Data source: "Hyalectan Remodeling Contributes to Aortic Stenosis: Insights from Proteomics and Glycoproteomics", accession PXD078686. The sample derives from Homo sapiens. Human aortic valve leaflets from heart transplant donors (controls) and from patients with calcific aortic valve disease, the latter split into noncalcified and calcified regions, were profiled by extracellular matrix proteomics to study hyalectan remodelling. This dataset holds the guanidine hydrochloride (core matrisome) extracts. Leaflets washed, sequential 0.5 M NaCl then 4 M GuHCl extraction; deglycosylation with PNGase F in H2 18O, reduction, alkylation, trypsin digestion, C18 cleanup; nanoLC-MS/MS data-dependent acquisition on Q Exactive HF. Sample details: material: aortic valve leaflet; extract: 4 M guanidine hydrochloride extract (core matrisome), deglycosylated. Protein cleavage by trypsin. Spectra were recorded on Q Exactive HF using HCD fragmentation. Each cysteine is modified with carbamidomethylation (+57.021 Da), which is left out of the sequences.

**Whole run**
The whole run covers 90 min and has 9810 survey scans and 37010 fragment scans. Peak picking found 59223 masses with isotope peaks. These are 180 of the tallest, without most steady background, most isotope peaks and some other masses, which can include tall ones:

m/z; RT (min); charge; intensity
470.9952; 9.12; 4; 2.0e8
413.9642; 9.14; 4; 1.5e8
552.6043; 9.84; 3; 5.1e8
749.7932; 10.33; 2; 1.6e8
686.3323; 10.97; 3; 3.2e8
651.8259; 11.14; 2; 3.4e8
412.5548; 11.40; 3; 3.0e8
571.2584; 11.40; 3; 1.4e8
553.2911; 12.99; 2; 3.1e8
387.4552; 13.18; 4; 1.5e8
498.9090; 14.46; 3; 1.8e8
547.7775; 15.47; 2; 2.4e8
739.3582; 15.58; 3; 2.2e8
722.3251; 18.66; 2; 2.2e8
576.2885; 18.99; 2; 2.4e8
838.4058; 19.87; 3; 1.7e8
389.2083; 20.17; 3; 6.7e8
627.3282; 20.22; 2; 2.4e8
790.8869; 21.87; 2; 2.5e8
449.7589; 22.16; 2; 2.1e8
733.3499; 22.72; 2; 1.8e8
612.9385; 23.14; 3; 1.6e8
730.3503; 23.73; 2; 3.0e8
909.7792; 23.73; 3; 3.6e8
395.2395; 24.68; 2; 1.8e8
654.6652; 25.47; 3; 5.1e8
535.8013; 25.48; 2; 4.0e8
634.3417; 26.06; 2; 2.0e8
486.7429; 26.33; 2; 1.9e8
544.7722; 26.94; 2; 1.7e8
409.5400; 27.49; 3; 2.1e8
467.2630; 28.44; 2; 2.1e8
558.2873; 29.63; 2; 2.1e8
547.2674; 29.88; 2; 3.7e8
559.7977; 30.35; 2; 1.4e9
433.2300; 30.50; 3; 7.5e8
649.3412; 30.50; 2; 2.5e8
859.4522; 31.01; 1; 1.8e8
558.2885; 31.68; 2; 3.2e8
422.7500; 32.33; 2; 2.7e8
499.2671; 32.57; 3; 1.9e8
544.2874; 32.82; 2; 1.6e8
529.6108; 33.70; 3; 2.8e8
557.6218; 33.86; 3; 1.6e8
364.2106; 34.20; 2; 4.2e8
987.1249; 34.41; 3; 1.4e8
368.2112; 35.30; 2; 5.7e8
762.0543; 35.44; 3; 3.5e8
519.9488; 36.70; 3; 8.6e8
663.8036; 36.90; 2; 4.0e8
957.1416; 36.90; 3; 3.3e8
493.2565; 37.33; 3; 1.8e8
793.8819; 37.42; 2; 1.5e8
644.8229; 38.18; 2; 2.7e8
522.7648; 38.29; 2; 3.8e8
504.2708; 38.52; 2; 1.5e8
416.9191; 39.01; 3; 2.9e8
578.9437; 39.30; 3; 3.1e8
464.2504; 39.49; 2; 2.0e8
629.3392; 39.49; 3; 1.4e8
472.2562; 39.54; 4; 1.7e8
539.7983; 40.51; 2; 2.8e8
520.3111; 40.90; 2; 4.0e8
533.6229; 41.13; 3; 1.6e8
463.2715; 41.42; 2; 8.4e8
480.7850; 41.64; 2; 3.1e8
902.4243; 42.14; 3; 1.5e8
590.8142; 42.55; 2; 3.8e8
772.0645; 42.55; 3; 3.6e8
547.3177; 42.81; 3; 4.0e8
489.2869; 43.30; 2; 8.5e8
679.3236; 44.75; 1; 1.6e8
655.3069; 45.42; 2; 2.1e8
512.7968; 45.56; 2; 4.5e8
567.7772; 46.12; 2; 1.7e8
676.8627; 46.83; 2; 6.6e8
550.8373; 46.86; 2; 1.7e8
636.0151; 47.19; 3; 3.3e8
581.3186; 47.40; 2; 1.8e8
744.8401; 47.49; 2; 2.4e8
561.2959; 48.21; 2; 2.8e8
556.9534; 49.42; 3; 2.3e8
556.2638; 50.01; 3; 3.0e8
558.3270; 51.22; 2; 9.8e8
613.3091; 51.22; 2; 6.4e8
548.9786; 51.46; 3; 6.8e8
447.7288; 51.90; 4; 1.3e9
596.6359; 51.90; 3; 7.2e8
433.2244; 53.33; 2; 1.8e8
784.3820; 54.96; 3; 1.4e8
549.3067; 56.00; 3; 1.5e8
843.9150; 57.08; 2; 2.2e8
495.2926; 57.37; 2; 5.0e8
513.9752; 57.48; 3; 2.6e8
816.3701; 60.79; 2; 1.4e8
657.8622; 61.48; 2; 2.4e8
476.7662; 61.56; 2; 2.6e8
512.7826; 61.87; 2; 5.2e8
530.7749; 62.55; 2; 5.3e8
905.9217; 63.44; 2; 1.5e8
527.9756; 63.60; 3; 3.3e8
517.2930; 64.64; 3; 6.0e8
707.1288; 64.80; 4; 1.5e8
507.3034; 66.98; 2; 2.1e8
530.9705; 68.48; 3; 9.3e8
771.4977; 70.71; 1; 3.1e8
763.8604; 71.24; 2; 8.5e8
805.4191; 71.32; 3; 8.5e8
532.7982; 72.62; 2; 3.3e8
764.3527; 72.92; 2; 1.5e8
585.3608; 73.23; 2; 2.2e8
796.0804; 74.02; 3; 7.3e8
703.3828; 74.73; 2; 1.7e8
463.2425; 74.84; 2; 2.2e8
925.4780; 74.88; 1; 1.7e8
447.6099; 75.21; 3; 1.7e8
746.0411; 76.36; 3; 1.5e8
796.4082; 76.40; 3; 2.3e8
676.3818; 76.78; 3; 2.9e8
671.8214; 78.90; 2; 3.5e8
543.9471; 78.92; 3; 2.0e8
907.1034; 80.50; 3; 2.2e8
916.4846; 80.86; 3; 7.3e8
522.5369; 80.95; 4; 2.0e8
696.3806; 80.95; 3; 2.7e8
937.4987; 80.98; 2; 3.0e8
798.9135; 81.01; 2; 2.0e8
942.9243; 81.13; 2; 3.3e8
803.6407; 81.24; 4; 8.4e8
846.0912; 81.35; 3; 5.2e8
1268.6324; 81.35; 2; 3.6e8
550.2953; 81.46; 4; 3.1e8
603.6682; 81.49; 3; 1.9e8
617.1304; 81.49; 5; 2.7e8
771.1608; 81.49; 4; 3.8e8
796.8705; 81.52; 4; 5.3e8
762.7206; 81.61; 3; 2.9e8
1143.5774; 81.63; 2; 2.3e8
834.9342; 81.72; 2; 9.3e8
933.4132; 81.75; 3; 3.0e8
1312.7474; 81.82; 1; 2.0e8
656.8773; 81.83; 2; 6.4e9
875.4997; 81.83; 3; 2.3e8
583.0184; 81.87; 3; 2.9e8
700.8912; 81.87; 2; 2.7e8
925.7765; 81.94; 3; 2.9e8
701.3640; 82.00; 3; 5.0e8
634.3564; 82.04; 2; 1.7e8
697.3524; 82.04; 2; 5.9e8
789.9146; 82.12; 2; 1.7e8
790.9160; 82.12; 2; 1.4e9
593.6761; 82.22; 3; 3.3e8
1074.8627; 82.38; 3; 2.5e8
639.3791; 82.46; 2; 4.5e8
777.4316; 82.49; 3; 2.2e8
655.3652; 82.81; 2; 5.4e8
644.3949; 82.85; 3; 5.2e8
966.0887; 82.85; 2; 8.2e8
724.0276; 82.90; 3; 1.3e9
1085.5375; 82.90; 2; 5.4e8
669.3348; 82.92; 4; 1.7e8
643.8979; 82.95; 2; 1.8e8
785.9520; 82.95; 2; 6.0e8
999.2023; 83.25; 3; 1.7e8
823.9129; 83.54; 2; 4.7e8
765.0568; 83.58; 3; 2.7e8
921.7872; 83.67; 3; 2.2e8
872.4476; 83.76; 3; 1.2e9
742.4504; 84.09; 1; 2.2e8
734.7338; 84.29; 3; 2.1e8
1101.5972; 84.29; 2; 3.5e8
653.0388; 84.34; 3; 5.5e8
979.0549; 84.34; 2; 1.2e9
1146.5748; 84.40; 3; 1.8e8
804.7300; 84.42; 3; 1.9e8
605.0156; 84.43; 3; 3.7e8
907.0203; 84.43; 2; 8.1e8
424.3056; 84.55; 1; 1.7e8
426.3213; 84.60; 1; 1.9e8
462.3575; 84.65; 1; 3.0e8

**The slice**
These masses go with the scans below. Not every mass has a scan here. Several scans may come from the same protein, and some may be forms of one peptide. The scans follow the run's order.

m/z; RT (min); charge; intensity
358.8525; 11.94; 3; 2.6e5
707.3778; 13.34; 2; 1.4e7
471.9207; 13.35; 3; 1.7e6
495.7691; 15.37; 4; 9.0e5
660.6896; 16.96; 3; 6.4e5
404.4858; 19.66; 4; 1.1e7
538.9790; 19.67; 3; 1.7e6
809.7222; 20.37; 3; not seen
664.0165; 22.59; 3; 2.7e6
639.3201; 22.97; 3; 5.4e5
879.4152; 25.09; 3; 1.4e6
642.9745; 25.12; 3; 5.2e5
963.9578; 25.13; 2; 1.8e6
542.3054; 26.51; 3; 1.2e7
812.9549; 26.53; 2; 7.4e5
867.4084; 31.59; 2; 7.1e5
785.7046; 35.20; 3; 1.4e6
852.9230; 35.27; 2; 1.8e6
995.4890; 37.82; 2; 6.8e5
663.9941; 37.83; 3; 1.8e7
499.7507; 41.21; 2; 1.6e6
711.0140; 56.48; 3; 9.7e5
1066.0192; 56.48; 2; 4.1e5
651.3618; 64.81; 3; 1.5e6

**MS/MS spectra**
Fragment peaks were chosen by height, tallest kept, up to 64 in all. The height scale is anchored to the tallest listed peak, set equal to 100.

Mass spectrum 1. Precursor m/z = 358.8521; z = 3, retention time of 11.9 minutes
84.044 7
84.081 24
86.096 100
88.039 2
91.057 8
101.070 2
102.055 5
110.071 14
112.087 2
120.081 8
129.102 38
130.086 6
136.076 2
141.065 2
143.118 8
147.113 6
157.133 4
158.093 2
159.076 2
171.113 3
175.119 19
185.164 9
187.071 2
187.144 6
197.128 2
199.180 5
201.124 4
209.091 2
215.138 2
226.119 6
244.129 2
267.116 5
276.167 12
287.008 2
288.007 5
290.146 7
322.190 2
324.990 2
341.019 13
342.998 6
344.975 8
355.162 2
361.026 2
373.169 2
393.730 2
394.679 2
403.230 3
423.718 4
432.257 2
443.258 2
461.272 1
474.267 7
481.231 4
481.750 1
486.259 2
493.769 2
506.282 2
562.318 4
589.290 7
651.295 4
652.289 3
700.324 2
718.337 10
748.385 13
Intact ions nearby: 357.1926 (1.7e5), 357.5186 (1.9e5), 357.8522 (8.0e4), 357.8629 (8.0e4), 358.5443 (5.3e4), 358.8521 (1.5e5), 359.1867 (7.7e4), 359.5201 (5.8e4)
Ion assignments:
y1 175.119
y2 290.146
y3 403.230
y4 474.267
y5 589.290
y6 718.337
y7++ 423.718
y8++ 481.231
b4 486.259
y1-NH3 158.093
y6-H2O 700.324
a2 201.124
int(DKE-H2O) 355.162
int(DKE) 373.169
Imm-E-H2O 84.044
Imm-K-NH3 84.081
Imm-L/I 86.096
Imm-D 88.039
Imm-E 102.055
Imm-R-NH3 112.087
Shortlist:
#1 LDKEN[+0.9840]AIDR [0.50]
#2 LDKEN[+0.9840]ALDR [0.50]
From: Tropomyosin alpha-1 chain (TPM1, P09493) (or a close relative)

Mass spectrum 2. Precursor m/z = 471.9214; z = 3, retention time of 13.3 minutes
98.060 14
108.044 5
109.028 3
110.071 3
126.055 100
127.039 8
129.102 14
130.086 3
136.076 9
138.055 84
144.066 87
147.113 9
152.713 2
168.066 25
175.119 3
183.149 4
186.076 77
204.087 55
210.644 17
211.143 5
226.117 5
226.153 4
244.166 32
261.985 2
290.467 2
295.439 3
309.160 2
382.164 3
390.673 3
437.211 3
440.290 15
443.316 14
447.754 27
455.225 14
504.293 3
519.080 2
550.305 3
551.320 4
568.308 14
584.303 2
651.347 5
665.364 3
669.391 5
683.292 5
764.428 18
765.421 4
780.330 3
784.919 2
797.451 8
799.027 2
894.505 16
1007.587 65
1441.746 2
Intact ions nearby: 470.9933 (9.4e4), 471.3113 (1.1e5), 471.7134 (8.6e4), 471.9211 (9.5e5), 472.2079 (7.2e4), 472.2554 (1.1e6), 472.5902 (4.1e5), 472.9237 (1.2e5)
Ion assignments:
y1 147.113
y2 244.166
y4 440.290
y6 669.391
y7 797.451
y8 894.505
y8++ 447.754
b2 211.143
b5 568.308
b6 665.364
b7 764.428
y1-H2O 129.102
y1-NH3 130.086
y2-H2O 226.153
y5-NH3 551.320
b5-H2O 550.305
a2 183.149
oxonium HexNAc fragment 138.055
oxonium HexNAc fragment 144.066
oxonium HexNAc-2H2O 168.066
oxonium HexNAc-H2O 186.076
oxonium HexNAc 204.087
Y0++ 504.293
Y0 1007.587
int(PQ) 226.117
int(PQTQ) 455.225
int(PQTQPV) 651.347
Shortlist:
#1 IPQT[+406.1587]QPVPK [0.90]
From: Target of Nesh-SH3 (ABI3BP, Q7Z7G0)

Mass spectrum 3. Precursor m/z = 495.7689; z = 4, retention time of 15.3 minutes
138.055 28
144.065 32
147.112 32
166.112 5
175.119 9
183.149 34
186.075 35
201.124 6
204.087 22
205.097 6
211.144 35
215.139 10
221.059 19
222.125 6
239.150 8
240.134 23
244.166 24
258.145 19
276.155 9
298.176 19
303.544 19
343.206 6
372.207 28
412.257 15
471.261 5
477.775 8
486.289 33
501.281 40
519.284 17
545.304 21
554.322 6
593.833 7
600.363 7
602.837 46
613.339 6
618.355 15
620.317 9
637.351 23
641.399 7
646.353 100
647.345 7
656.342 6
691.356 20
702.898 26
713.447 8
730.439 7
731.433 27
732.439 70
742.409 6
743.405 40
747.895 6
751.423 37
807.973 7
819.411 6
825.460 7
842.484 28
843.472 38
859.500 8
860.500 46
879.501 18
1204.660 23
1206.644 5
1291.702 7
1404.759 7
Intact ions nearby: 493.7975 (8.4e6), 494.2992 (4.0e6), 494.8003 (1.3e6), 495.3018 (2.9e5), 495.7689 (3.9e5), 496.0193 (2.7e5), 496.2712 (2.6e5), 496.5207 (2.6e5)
Ion assignments:
y1 147.112
y2 244.166
y4 412.257
y6 641.399
y8 879.501
y10++ 554.322
y11 1204.660
y11++ 602.837
y12 1291.702
y12++ 646.353
y13++ 702.898
y14++ 751.423
y14+++ 501.281
b2 211.144
b6 637.351
y3-NH3 298.176
y10-H2O++ 545.304
y14-H2O++ 742.409
b11-NH3++ 593.833
a2 183.149
oxonium HexNAc fragment 138.055
oxonium HexNAc fragment 144.065
oxonium HexNAc-H2O 186.075
oxonium HexNAc 204.087
Y0++ 807.973
int(LS) 201.124
Shortlist:
#1 IPLSPEVTHTKPAPK + O-linked sugar of composition HexNAc1Hex1 (+365.132 Da) (site open) [0.90]
From: Target of Nesh-SH3 (ABI3BP, Q7Z7G0)

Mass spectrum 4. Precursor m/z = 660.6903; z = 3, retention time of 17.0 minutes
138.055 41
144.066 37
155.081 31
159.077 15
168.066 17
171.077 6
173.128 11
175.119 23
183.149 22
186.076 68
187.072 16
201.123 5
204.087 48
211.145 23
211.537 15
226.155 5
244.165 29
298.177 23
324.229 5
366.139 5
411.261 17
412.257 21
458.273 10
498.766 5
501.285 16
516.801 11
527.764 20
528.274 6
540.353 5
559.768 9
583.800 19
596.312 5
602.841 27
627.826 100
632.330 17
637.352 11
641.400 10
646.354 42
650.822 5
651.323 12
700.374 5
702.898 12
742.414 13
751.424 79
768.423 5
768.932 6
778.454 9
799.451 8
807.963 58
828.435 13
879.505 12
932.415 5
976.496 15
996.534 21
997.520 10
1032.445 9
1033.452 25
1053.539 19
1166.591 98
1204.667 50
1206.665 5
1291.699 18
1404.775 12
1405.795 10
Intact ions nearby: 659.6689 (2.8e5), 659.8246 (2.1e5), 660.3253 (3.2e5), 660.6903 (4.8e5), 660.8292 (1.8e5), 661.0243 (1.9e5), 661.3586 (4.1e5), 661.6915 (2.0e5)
Ion assignments:
y2 244.165
y4 412.257
y5 540.353
y6 641.400
y7 778.454
y8 879.505
y11 1204.667
y11++ 602.841
y12 1291.699
y12++ 646.354
y13 1404.775
y13++ 702.898
y14++ 751.424
y14+++ 501.285
b2 211.145
b3 324.229
b4 411.261
b6 637.352
y2-H2O 226.155
y3-NH3 298.177
y14-H2O++ 742.414
a2 183.149
oxonium HexNAc fragment 138.055
oxonium HexNAc fragment 144.066
oxonium HexNAc-2H2O 168.066
oxonium HexNAc-H2O 186.076
oxonium HexNAc 204.087
oxonium HexHexNAc 366.139
Y0++ 807.963
int(LS-CO) 173.128
int(LS) 201.123
Shortlist:
#1 IPLSPEVTHTKPAPK plus O-linked sugar of composition HexNAc1Hex1 (+365.132 Da), site not determined [0.90]
From: Target of Nesh-SH3 (ABI3BP, Q7Z7G0)

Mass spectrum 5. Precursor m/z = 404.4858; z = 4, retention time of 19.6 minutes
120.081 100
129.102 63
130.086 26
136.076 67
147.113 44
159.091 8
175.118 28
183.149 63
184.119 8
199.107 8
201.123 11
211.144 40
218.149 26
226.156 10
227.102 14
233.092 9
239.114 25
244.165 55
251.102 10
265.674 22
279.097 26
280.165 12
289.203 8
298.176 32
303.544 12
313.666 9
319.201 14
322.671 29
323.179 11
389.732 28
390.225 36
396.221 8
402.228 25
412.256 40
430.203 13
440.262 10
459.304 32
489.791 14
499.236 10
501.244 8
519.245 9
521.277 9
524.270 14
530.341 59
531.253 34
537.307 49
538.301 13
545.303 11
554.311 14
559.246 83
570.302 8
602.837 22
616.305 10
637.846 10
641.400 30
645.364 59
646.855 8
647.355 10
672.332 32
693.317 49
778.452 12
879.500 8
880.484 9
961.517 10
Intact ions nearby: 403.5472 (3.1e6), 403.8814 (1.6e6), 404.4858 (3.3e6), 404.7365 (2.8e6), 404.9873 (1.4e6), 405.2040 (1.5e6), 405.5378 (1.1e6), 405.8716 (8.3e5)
Ion assignments:
y1 147.113
y2 244.165
y4 412.256
y6 641.400
y7 778.452
y7++ 389.732
y8 879.500
y9++ 489.791
y10++ 554.311
y11++ 602.837
y11+++ 402.228
b2 211.144
y1-H2O 129.102
y1-NH3 130.086
y2-H2O 226.156
y3-NH3 298.176
y10-H2O++ 545.303
y12-NH3++ 637.846
a2 183.149
int(PLSPE) 524.270
Shortlist:
#1 IPLSPEVTHTKPAPK [0.99]
From: Target of Nesh-SH3 (ABI3BP, Q7Z7G0)

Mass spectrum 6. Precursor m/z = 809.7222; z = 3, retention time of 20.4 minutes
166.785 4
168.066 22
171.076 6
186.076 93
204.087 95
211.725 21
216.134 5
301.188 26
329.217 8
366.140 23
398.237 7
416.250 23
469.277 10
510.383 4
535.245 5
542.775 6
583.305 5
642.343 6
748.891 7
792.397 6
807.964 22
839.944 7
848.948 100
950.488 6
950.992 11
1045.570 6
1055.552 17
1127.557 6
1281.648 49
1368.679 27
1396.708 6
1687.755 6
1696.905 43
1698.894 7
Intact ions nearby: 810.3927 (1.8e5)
Ion assignments:
y3 301.188
y5 469.277
y10 1055.552
y12 1281.648
y13 1368.679
y14++ 748.891
y15++ 792.397
b3 329.217
b4 416.250
b6 642.343
b13 1396.708
b4-H2O 398.237
oxonium HexNAc-2H2O 168.066
oxonium HexNAc-H2O 186.076
oxonium HexNAc 204.087
oxonium HexHexNAc 366.140
Y0++ 848.948
Y1++ 950.488
Y0 1696.905
int(SK) 216.134
Y1++ M+1 950.992
Shortlist:
#1 ISKSPEPTWTTPAPGK and O-linked sugar of composition HexNAc2Hex2 (+730.264 Da), position not fixed by the fragments [0.90]
From: Target of Nesh-SH3 (ABI3BP, Q7Z7G0)

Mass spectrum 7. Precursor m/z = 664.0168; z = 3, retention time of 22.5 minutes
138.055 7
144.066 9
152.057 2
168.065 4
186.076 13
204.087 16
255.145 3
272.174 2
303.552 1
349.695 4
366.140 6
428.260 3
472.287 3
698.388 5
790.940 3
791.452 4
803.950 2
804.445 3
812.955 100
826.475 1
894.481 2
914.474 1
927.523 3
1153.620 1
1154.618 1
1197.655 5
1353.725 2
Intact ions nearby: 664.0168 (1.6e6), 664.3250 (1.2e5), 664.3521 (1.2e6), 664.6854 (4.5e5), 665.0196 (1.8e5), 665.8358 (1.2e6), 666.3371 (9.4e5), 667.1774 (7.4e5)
Ion assignments: none
Shortlist: unidentified

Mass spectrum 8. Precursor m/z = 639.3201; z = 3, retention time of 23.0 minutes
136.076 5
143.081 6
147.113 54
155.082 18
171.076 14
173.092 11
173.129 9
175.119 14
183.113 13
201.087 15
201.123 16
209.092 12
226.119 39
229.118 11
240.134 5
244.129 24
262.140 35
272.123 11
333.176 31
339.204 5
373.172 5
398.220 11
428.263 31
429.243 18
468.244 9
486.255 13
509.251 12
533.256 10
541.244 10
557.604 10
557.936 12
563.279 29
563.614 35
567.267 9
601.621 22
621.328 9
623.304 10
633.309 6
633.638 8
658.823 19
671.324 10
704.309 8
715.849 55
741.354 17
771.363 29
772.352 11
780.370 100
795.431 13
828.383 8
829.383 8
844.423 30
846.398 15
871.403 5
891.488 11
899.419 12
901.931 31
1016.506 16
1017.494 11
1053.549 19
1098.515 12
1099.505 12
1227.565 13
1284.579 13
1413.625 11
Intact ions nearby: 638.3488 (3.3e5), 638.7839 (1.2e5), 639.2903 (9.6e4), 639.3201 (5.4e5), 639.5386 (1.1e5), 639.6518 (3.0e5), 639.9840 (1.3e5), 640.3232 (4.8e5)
Ion assignments:
y1 147.113
y2 262.140
y3 333.176
y5 533.256
y9 1017.494
y9++ 509.251
y11++ 623.304
y12++ 658.823
y13++ 715.849
y14++ 780.370
y15++ 844.423
y15+++ 563.279
y16++ 901.931
y16+++ 601.621
b2 229.118
b4 486.255
y2-H2O 244.129
y7-H2O 772.352
y14-H2O++ 771.363
b3-H2O 339.204
b4-H2O 468.244
a2 201.123
precursor-H2O+++ 633.309
precursor-NH3+++ 633.638
int(AE-CO) 173.092
int(AE) 201.087
int(AEA) 272.123
int(DKE) 373.172
y15+++ M+1 563.614
Shortlist:
#1 LDKENAIDRAEQAEADK [0.45]
#2 LDKENALDRAEQAEADK [0.45]
From: Tropomyosin alpha-1 chain (TPM1, P09493) (or a close relative)

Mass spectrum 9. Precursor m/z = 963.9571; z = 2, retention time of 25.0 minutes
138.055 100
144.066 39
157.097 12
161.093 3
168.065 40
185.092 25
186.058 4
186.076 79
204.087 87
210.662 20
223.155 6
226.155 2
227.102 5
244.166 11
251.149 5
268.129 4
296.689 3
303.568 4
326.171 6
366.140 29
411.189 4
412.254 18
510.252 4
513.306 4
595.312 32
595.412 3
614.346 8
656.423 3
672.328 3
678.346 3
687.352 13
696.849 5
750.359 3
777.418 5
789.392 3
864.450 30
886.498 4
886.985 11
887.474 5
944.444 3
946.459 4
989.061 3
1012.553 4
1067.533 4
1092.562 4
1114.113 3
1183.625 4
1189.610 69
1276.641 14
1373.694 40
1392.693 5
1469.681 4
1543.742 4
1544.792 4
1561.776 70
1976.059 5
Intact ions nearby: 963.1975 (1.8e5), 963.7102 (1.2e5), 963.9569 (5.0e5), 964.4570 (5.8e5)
Ion assignments:
y2 244.166
y4 412.254
y5 513.306
y6 614.346
y7 777.418
y8 864.450
y10 1092.562
y11 1189.610
y11++ 595.312
y12 1276.641
y13 1373.694
y13++ 687.352
y2-H2O 226.155
y13-H2O++ 678.346
b3-H2O 268.129
a2 161.093
oxonium HexNAc fragment 138.055
oxonium HexNAc fragment 144.066
oxonium HexNAc-2H2O 168.065
oxonium HexNAc-H2O 186.076
oxonium HexNAc 204.087
oxonium HexHexNAc 366.140
Y0 1561.776
int(SP-CO) 157.097
int(SP) 185.092
int(PE) 227.102
int(PEV) 326.171
int(PSPE) 411.189
Shortlist:
#1 TSPSPEVSYTTPAPK + O-linked sugar of composition HexNAc1Hex1 (+365.132 Da) (site open) [0.90]
From: Target of Nesh-SH3 (ABI3BP, Q7Z7G0)

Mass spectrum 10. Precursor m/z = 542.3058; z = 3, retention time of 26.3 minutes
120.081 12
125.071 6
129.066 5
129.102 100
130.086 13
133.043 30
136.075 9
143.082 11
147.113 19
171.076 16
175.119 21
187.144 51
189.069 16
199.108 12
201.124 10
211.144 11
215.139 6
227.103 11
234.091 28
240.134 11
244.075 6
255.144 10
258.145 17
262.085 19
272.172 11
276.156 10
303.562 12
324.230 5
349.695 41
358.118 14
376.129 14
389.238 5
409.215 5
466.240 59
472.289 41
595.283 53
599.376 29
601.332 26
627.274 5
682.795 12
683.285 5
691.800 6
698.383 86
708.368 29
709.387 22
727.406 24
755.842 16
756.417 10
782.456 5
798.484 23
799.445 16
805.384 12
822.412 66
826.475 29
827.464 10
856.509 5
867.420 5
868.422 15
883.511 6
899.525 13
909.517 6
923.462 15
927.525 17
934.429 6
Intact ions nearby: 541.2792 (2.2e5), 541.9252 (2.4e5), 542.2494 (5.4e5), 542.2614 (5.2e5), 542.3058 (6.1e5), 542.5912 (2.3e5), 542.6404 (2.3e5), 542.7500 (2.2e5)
Ion assignments:
y1 175.119
y2 272.172
y4 472.289
y5 601.332
y6 698.383
y6++ 349.695
y14++ 756.417
b2 201.124
b7 727.406
b8 826.475
b9 927.525
y2-NH3 255.144
b9-H2O 909.517
a8 798.484
a9 899.525
Shortlist:
#1 ISARPTTVTPETVPR [0.99]
From: Target of Nesh-SH3 (ABI3BP, Q7Z7G0)
Further peaks fit a co-eluting peptide: CTNLEGSFR, 2+, precursor 542.25. Ions: b2 262.085, b3 376.129, y4 466.240, y5 595.283, y6 708.368, y7 822.412, y8 923.462

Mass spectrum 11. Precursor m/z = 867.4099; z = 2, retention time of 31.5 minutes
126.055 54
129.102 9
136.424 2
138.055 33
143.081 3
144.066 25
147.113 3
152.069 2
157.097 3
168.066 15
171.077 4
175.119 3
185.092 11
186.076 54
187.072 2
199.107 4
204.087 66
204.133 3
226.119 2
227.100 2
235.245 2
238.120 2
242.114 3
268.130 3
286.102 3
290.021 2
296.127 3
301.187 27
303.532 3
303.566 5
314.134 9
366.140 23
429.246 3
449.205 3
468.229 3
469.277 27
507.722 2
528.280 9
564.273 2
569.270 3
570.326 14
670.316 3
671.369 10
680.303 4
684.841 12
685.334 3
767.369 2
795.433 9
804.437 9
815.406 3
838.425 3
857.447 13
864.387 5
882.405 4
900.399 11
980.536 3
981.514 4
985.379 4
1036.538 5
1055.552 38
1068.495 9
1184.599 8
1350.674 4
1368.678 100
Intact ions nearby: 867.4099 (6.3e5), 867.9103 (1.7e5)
Ion assignments:
y1 147.113
y2 204.133
y3 301.187
y5 469.277
y6 570.326
y7 671.369
y8 857.447
y10 1055.552
y10++ 528.280
y11 1184.599
b2 185.092
b3 314.134
b8 900.399
b10 1068.495
y1-H2O 129.102
b3-H2O 296.127
b6-H2O 680.303
b8-H2O 882.405
a2 157.097
oxonium HexNAc fragment 138.055
oxonium HexNAc fragment 144.066
oxonium HexNAc-2H2O 168.066
oxonium HexNAc-H2O 186.076
oxonium HexNAc 204.087
oxonium HexHexNAc 366.140
Y0++ 684.841
Y0 1368.678
int(PT) 199.107
int(APG) 226.119
int(PE) 227.100
Shortlist:
#1 SPEPTWTTPAPGK plus O-linked sugar of composition HexNAc1Hex1 (+365.132 Da), site not determined [0.90]
From: Target of Nesh-SH3 (ABI3BP, Q7Z7G0)

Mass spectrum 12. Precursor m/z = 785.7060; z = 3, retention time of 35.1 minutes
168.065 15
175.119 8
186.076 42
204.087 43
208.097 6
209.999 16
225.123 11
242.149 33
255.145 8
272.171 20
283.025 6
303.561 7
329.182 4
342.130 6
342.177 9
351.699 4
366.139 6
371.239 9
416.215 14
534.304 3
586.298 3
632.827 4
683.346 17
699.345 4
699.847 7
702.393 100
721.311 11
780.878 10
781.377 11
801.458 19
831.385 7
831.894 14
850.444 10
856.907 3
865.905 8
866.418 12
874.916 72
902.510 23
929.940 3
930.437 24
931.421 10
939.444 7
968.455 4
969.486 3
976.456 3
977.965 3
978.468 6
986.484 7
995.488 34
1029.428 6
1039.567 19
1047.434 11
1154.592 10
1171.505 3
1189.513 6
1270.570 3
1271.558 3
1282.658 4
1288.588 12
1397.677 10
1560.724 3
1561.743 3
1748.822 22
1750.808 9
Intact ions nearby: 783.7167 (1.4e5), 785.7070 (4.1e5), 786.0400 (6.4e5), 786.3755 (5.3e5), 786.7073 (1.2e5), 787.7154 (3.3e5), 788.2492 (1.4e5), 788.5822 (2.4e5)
Ion assignments:
y1 175.119
y2 272.171
y3 371.239
y4 534.304
y6 702.393
y6++ 351.699
y7 801.458
y8 902.510
y9 1039.567
y10 1154.592
y11 1282.658
y12 1397.677
y12++ 699.345
y13 1560.724
y13++ 780.878
y15 1748.822
y15++ 874.916
b2 242.149
b3 329.182
b10 1189.513
b11 1288.588
y2-NH3 255.145
y11-H2O++ 632.827
y15-H2O++ 865.905
y16-H2O++ 929.940
y16-NH3++ 930.437
b2-NH3 225.123
b10-H2O 1171.505
b11-H2O 1270.570
b11-NH3 1271.558
oxonium HexNAc-2H2O 168.065
oxonium HexNAc-H2O 186.076
oxonium HexNAc 204.087
oxonium HexHexNAc 366.139
Y0++ 995.488
y13++ M+1 781.377
Shortlist:
#1 IQSTYDQDHTVPAYVPR with O-linked sugar of composition HexNAc1Hex1 (+365.132 Da); the site is not settled [0.90]
From: Target of Nesh-SH3 (ABI3BP, Q7Z7G0)

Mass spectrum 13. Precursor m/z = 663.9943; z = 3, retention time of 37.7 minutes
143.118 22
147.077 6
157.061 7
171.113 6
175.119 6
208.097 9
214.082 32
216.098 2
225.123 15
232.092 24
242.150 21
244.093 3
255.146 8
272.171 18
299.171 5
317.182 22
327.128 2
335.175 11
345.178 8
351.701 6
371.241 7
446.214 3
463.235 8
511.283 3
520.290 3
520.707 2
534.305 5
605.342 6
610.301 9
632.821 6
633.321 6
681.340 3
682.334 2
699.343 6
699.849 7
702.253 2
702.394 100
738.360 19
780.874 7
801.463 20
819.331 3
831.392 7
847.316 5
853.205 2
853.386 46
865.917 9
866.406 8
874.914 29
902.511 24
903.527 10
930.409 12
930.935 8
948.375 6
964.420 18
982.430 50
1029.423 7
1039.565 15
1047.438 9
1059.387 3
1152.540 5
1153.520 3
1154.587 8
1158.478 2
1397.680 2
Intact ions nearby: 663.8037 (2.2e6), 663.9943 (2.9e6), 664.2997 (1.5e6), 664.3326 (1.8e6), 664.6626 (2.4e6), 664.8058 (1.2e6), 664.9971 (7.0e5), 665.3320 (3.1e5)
Ion assignments:
y1 175.119
y2 272.171
y3 371.241
y4 534.305
y5 605.342
y6 702.394
y6++ 351.701
y7 801.463
y8 902.511
y9 1039.565
y9++ 520.290
y10 1154.587
y12 1397.680
y12++ 699.343
y13++ 780.874
y14++ 831.392
y15++ 874.914
b2 242.150
y2-NH3 255.146
y9-H2O++ 511.283
y11-H2O++ 632.821
y11-NH3++ 633.321
y15-H2O++ 865.917
y15-NH3++ 866.406
b2-NH3 225.123
int(QS) 216.098
int(DQ) 244.093
y12++ M+1 699.849
Shortlist:
#1 IQSTYDQDHTVPAYVPR [0.99]
From: Target of Nesh-SH3 (ABI3BP, Q7Z7G0)

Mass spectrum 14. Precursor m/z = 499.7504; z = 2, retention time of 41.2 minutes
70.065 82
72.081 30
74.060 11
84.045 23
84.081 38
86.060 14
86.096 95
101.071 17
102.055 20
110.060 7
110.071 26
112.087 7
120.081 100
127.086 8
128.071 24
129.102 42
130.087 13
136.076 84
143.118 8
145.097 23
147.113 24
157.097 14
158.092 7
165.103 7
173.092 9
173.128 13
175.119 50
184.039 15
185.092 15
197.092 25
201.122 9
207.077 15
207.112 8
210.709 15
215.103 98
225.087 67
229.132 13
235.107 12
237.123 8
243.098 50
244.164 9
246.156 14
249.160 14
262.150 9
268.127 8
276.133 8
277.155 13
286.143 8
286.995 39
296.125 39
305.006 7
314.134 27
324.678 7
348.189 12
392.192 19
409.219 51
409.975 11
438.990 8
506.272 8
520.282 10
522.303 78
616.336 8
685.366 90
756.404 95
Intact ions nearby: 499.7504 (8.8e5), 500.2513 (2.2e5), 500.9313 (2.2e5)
Ion assignments:
y1 175.119
y2 246.156
y3 409.219
y4 522.303
y5 685.366
y6 756.404
b2 243.098
b3 314.134
y1-NH3 158.092
y2-NH3 229.132
y3-NH3 392.192
b2-H2O 225.087
b3-H2O 296.125
a1 128.071
a2 215.103
a3 286.143
int(AY-CO) 207.112
int(AY) 235.107
int(YL-CO) 249.160
int(YL) 277.155
int(AYL) 348.189
Imm-E-H2O 84.045
Imm-L/I 86.096
Imm-E 102.055
Imm-R-NH3 112.087
Imm-Y 136.076
Shortlist:
#1 [+26.0157]-ESAYLYAR [0.90]
From: Mimecan (OGN, P20774)

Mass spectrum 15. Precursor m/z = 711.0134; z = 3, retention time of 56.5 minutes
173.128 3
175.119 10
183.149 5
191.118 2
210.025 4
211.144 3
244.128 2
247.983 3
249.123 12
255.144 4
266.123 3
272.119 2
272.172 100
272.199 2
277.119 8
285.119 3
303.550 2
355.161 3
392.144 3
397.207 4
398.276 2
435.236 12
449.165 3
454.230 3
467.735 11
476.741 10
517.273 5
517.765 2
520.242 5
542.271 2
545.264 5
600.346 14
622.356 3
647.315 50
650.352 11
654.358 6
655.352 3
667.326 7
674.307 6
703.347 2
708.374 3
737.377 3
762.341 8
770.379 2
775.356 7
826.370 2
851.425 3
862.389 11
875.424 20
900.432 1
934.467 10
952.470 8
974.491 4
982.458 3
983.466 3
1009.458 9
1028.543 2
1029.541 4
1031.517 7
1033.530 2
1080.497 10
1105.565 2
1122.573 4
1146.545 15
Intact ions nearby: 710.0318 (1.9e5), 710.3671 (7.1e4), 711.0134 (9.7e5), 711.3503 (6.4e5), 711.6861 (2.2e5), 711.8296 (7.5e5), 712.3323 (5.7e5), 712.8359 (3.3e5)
Ion assignments:
y1 175.119
y2 272.172
y5 545.264
y6 674.307
y7 775.356
y8 862.389
y9 1009.458
y10 1080.497
b2 211.144
b4 397.207
b5 454.230
b7 650.352
b8 737.377
b9 851.425
b10 952.470
b12 1122.573
y2-NH3 255.144
b10-H2O 934.467
b11-H2O 1033.530
a2 183.149
a7 622.356
Shortlist:
#1 PLGEGPVSNTVAFSTESADPR [0.99]
From: Target of Nesh-SH3 (ABI3BP, Q7Z7G0)

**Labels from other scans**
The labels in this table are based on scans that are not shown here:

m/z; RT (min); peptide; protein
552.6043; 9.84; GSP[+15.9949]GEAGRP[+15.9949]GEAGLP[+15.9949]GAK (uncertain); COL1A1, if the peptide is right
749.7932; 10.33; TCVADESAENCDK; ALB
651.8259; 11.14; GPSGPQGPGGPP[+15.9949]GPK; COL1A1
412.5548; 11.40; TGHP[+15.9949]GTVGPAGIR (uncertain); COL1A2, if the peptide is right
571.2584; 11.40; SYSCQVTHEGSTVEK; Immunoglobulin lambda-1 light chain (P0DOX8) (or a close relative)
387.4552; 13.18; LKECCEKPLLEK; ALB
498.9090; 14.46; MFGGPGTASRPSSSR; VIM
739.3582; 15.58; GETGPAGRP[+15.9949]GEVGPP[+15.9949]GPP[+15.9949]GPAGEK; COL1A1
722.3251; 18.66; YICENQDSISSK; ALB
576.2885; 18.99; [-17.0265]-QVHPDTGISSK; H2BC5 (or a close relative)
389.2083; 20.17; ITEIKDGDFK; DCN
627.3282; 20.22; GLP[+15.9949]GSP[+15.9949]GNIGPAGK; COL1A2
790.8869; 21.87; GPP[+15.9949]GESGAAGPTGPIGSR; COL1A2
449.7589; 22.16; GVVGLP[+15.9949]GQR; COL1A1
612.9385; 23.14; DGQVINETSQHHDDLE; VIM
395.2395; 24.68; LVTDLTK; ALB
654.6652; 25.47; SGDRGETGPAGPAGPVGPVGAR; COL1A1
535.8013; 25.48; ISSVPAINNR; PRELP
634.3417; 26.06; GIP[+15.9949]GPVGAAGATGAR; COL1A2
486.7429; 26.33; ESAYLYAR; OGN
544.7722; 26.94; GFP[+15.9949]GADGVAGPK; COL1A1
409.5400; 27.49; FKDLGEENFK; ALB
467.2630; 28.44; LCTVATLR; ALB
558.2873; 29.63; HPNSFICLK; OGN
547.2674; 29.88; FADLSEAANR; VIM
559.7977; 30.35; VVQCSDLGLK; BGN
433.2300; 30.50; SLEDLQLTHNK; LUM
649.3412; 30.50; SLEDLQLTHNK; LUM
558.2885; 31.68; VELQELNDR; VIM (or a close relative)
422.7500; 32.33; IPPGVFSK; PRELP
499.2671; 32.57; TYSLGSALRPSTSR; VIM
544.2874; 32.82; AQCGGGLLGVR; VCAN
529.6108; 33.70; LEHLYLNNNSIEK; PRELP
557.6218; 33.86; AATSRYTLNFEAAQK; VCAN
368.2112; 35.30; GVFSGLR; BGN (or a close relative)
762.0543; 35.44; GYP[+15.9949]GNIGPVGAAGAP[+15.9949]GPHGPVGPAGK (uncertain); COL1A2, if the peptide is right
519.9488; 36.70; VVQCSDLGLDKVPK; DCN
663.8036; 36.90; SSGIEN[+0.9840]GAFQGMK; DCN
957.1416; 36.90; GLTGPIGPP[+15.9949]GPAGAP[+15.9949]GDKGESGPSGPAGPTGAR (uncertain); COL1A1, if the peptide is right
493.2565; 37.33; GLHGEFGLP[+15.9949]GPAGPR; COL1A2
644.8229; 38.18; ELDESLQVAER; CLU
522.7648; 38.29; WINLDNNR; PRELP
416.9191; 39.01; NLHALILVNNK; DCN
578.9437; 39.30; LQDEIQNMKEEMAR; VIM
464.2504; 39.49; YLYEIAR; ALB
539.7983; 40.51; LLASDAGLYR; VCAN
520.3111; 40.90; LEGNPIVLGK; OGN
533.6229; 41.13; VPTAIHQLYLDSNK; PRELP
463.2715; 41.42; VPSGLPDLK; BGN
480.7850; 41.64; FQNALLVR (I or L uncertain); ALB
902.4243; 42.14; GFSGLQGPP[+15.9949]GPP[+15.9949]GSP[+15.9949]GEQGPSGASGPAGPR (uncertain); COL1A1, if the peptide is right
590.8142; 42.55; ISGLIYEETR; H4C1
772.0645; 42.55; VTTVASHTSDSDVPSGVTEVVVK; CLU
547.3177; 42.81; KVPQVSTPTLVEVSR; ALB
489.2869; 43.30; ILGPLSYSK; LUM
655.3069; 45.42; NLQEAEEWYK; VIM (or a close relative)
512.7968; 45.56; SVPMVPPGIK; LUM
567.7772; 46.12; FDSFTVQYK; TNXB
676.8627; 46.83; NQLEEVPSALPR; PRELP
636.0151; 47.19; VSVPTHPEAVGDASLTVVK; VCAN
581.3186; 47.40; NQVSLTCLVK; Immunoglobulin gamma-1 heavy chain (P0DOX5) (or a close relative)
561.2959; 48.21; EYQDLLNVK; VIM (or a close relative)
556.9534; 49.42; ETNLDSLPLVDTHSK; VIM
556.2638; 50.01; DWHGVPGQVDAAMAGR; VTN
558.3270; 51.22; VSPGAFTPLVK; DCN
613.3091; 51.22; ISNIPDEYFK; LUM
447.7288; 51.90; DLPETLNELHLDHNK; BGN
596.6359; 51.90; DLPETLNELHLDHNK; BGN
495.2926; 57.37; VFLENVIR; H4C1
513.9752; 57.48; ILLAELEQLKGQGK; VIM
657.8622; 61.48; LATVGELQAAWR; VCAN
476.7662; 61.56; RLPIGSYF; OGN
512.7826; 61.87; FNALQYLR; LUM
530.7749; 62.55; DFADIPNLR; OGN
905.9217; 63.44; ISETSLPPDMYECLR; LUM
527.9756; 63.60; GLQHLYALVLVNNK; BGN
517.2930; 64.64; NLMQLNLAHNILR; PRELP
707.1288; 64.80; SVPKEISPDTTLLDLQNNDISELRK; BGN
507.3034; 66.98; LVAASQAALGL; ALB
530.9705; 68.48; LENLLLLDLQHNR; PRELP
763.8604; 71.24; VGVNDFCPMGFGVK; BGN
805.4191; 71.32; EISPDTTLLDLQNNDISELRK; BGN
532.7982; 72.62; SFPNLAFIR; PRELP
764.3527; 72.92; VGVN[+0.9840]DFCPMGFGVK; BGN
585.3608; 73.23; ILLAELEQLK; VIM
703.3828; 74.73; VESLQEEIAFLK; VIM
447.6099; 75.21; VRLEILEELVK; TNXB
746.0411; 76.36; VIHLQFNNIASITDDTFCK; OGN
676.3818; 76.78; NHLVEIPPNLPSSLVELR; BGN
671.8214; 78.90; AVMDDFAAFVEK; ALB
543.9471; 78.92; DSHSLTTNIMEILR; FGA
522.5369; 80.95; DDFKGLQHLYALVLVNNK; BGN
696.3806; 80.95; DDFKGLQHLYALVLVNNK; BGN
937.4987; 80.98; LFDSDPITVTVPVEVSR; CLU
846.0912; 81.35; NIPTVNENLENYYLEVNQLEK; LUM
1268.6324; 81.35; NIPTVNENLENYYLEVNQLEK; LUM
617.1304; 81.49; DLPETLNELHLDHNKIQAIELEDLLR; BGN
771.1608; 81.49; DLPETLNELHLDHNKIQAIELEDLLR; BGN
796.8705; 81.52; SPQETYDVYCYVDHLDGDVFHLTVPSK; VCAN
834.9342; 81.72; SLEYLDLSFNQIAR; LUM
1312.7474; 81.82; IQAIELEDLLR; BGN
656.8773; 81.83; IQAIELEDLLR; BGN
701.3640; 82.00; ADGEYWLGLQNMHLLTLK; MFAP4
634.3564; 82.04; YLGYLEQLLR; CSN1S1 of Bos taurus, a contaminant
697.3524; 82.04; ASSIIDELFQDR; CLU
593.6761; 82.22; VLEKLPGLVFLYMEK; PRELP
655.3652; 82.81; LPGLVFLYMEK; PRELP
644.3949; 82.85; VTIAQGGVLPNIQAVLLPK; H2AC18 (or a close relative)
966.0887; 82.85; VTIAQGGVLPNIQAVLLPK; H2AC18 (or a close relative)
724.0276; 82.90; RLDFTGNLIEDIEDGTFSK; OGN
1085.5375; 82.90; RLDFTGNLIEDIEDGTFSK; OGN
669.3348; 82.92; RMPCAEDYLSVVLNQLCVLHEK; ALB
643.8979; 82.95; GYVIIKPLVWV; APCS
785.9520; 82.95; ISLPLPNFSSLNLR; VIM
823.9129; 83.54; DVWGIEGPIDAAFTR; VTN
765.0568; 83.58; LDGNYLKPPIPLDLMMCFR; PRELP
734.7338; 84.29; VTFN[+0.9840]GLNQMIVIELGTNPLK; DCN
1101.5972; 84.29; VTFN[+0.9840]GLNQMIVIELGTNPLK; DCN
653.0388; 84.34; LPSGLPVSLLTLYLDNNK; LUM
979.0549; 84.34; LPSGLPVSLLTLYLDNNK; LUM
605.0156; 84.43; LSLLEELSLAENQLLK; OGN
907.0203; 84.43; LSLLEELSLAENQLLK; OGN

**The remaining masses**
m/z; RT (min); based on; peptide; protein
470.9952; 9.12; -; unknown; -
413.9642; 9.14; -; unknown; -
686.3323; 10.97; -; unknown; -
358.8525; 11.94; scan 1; LDKEN[+0.9840]AIDR (I or L uncertain); TPM1 (or a close relative)
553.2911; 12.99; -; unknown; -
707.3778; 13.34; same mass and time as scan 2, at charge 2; IPQT[+406.1587]QPVPK; ABI3BP
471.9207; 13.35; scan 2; IPQT[+406.1587]QPVPK; ABI3BP
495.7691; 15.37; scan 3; IPLSPEVTHTKPAPK + O-linked sugar of composition HexNAc1Hex1 (+365.132 Da) (site open); ABI3BP
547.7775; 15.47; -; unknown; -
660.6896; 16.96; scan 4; IPLSPEVTHTKPAPK + O-linked sugar of composition HexNAc1Hex1 (+365.132 Da) (site open); ABI3BP
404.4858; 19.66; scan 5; IPLSPEVTHTKPAPK; ABI3BP
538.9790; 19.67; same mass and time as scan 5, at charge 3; IPLSPEVTHTKPAPK; ABI3BP
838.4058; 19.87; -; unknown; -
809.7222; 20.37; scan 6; ISKSPEPTWTTPAPGK plus O-linked sugar of composition HexNAc2Hex2 (+730.264 Da), site not determined; ABI3BP
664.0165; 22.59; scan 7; unknown; -
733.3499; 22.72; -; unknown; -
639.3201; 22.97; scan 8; LDKENAIDRAEQAEADK (I or L uncertain); TPM1 (or a close relative)
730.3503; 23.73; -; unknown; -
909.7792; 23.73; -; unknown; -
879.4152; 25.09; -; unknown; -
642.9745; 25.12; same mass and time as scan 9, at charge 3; TSPSPEVSYTTPAPK + O-linked sugar of composition HexNAc1Hex1 (+365.132 Da) (site open); ABI3BP
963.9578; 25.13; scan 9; TSPSPEVSYTTPAPK with O-linked sugar of composition HexNAc1Hex1 (+365.132 Da) (unlocalised); ABI3BP
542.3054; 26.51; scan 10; ISARPTTVTPETVPR; ABI3BP
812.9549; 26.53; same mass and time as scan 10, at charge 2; ISARPTTVTPETVPR; ABI3BP
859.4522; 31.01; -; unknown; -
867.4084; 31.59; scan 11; SPEPTWTTPAPGK + O-linked sugar of composition HexNAc1Hex1 (+365.132 Da) (site open); ABI3BP
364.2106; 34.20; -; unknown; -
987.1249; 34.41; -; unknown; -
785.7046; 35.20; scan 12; IQSTYDQDHTVPAYVPR with O-linked sugar of composition HexNAc1Hex1 (+365.132 Da) (unlocalised); ABI3BP
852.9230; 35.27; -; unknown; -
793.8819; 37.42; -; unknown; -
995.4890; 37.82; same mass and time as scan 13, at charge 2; IQSTYDQDHTVPAYVPR; ABI3BP
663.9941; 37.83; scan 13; IQSTYDQDHTVPAYVPR; ABI3BP
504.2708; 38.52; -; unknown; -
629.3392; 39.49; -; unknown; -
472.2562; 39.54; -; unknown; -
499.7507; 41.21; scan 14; [+26.0157]-ESAYLYAR; OGN
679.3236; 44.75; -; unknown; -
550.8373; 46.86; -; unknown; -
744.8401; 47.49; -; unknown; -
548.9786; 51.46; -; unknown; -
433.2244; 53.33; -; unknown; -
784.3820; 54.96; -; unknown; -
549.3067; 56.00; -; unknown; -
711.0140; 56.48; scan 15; PLGEGPVSNTVAFSTESADPR; ABI3BP
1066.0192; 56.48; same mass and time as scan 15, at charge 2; PLGEGPVSNTVAFSTESADPR; ABI3BP
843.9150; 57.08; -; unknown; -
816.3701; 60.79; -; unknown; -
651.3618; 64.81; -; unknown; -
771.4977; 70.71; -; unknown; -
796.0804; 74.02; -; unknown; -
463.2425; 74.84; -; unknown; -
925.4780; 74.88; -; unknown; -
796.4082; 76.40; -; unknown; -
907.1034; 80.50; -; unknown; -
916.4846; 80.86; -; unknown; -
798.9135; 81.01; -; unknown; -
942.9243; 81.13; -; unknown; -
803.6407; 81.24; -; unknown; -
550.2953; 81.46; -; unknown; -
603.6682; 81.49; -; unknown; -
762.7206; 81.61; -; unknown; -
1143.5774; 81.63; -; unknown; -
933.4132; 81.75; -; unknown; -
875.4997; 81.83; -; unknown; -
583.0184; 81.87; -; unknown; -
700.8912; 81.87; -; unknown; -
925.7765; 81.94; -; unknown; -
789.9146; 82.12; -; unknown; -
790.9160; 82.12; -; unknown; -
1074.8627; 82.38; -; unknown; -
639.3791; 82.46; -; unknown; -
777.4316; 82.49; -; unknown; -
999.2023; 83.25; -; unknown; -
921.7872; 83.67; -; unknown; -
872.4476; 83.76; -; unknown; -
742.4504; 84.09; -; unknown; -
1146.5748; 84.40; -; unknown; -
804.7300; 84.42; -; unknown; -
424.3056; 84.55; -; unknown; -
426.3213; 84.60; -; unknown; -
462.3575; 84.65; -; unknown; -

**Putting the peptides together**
- Scans 1 and 8: 2 peptides of Tropomyosin alpha-1 chain (TPM1, P09493). These scans cover residues 13-29 of its 284 residues. Each could also come from a close relative.
- Scans 2, 3, 4, 5, 6, 9, 10, 11, 12, 13 and 15: 8 peptides of Target of Nesh-SH3 (ABI3BP, Q7Z7G0). These scans cover residues 222-238, 323-337, 489-504, 514-528, 545-553, 564-578 and 909-929 of its 1068 residues.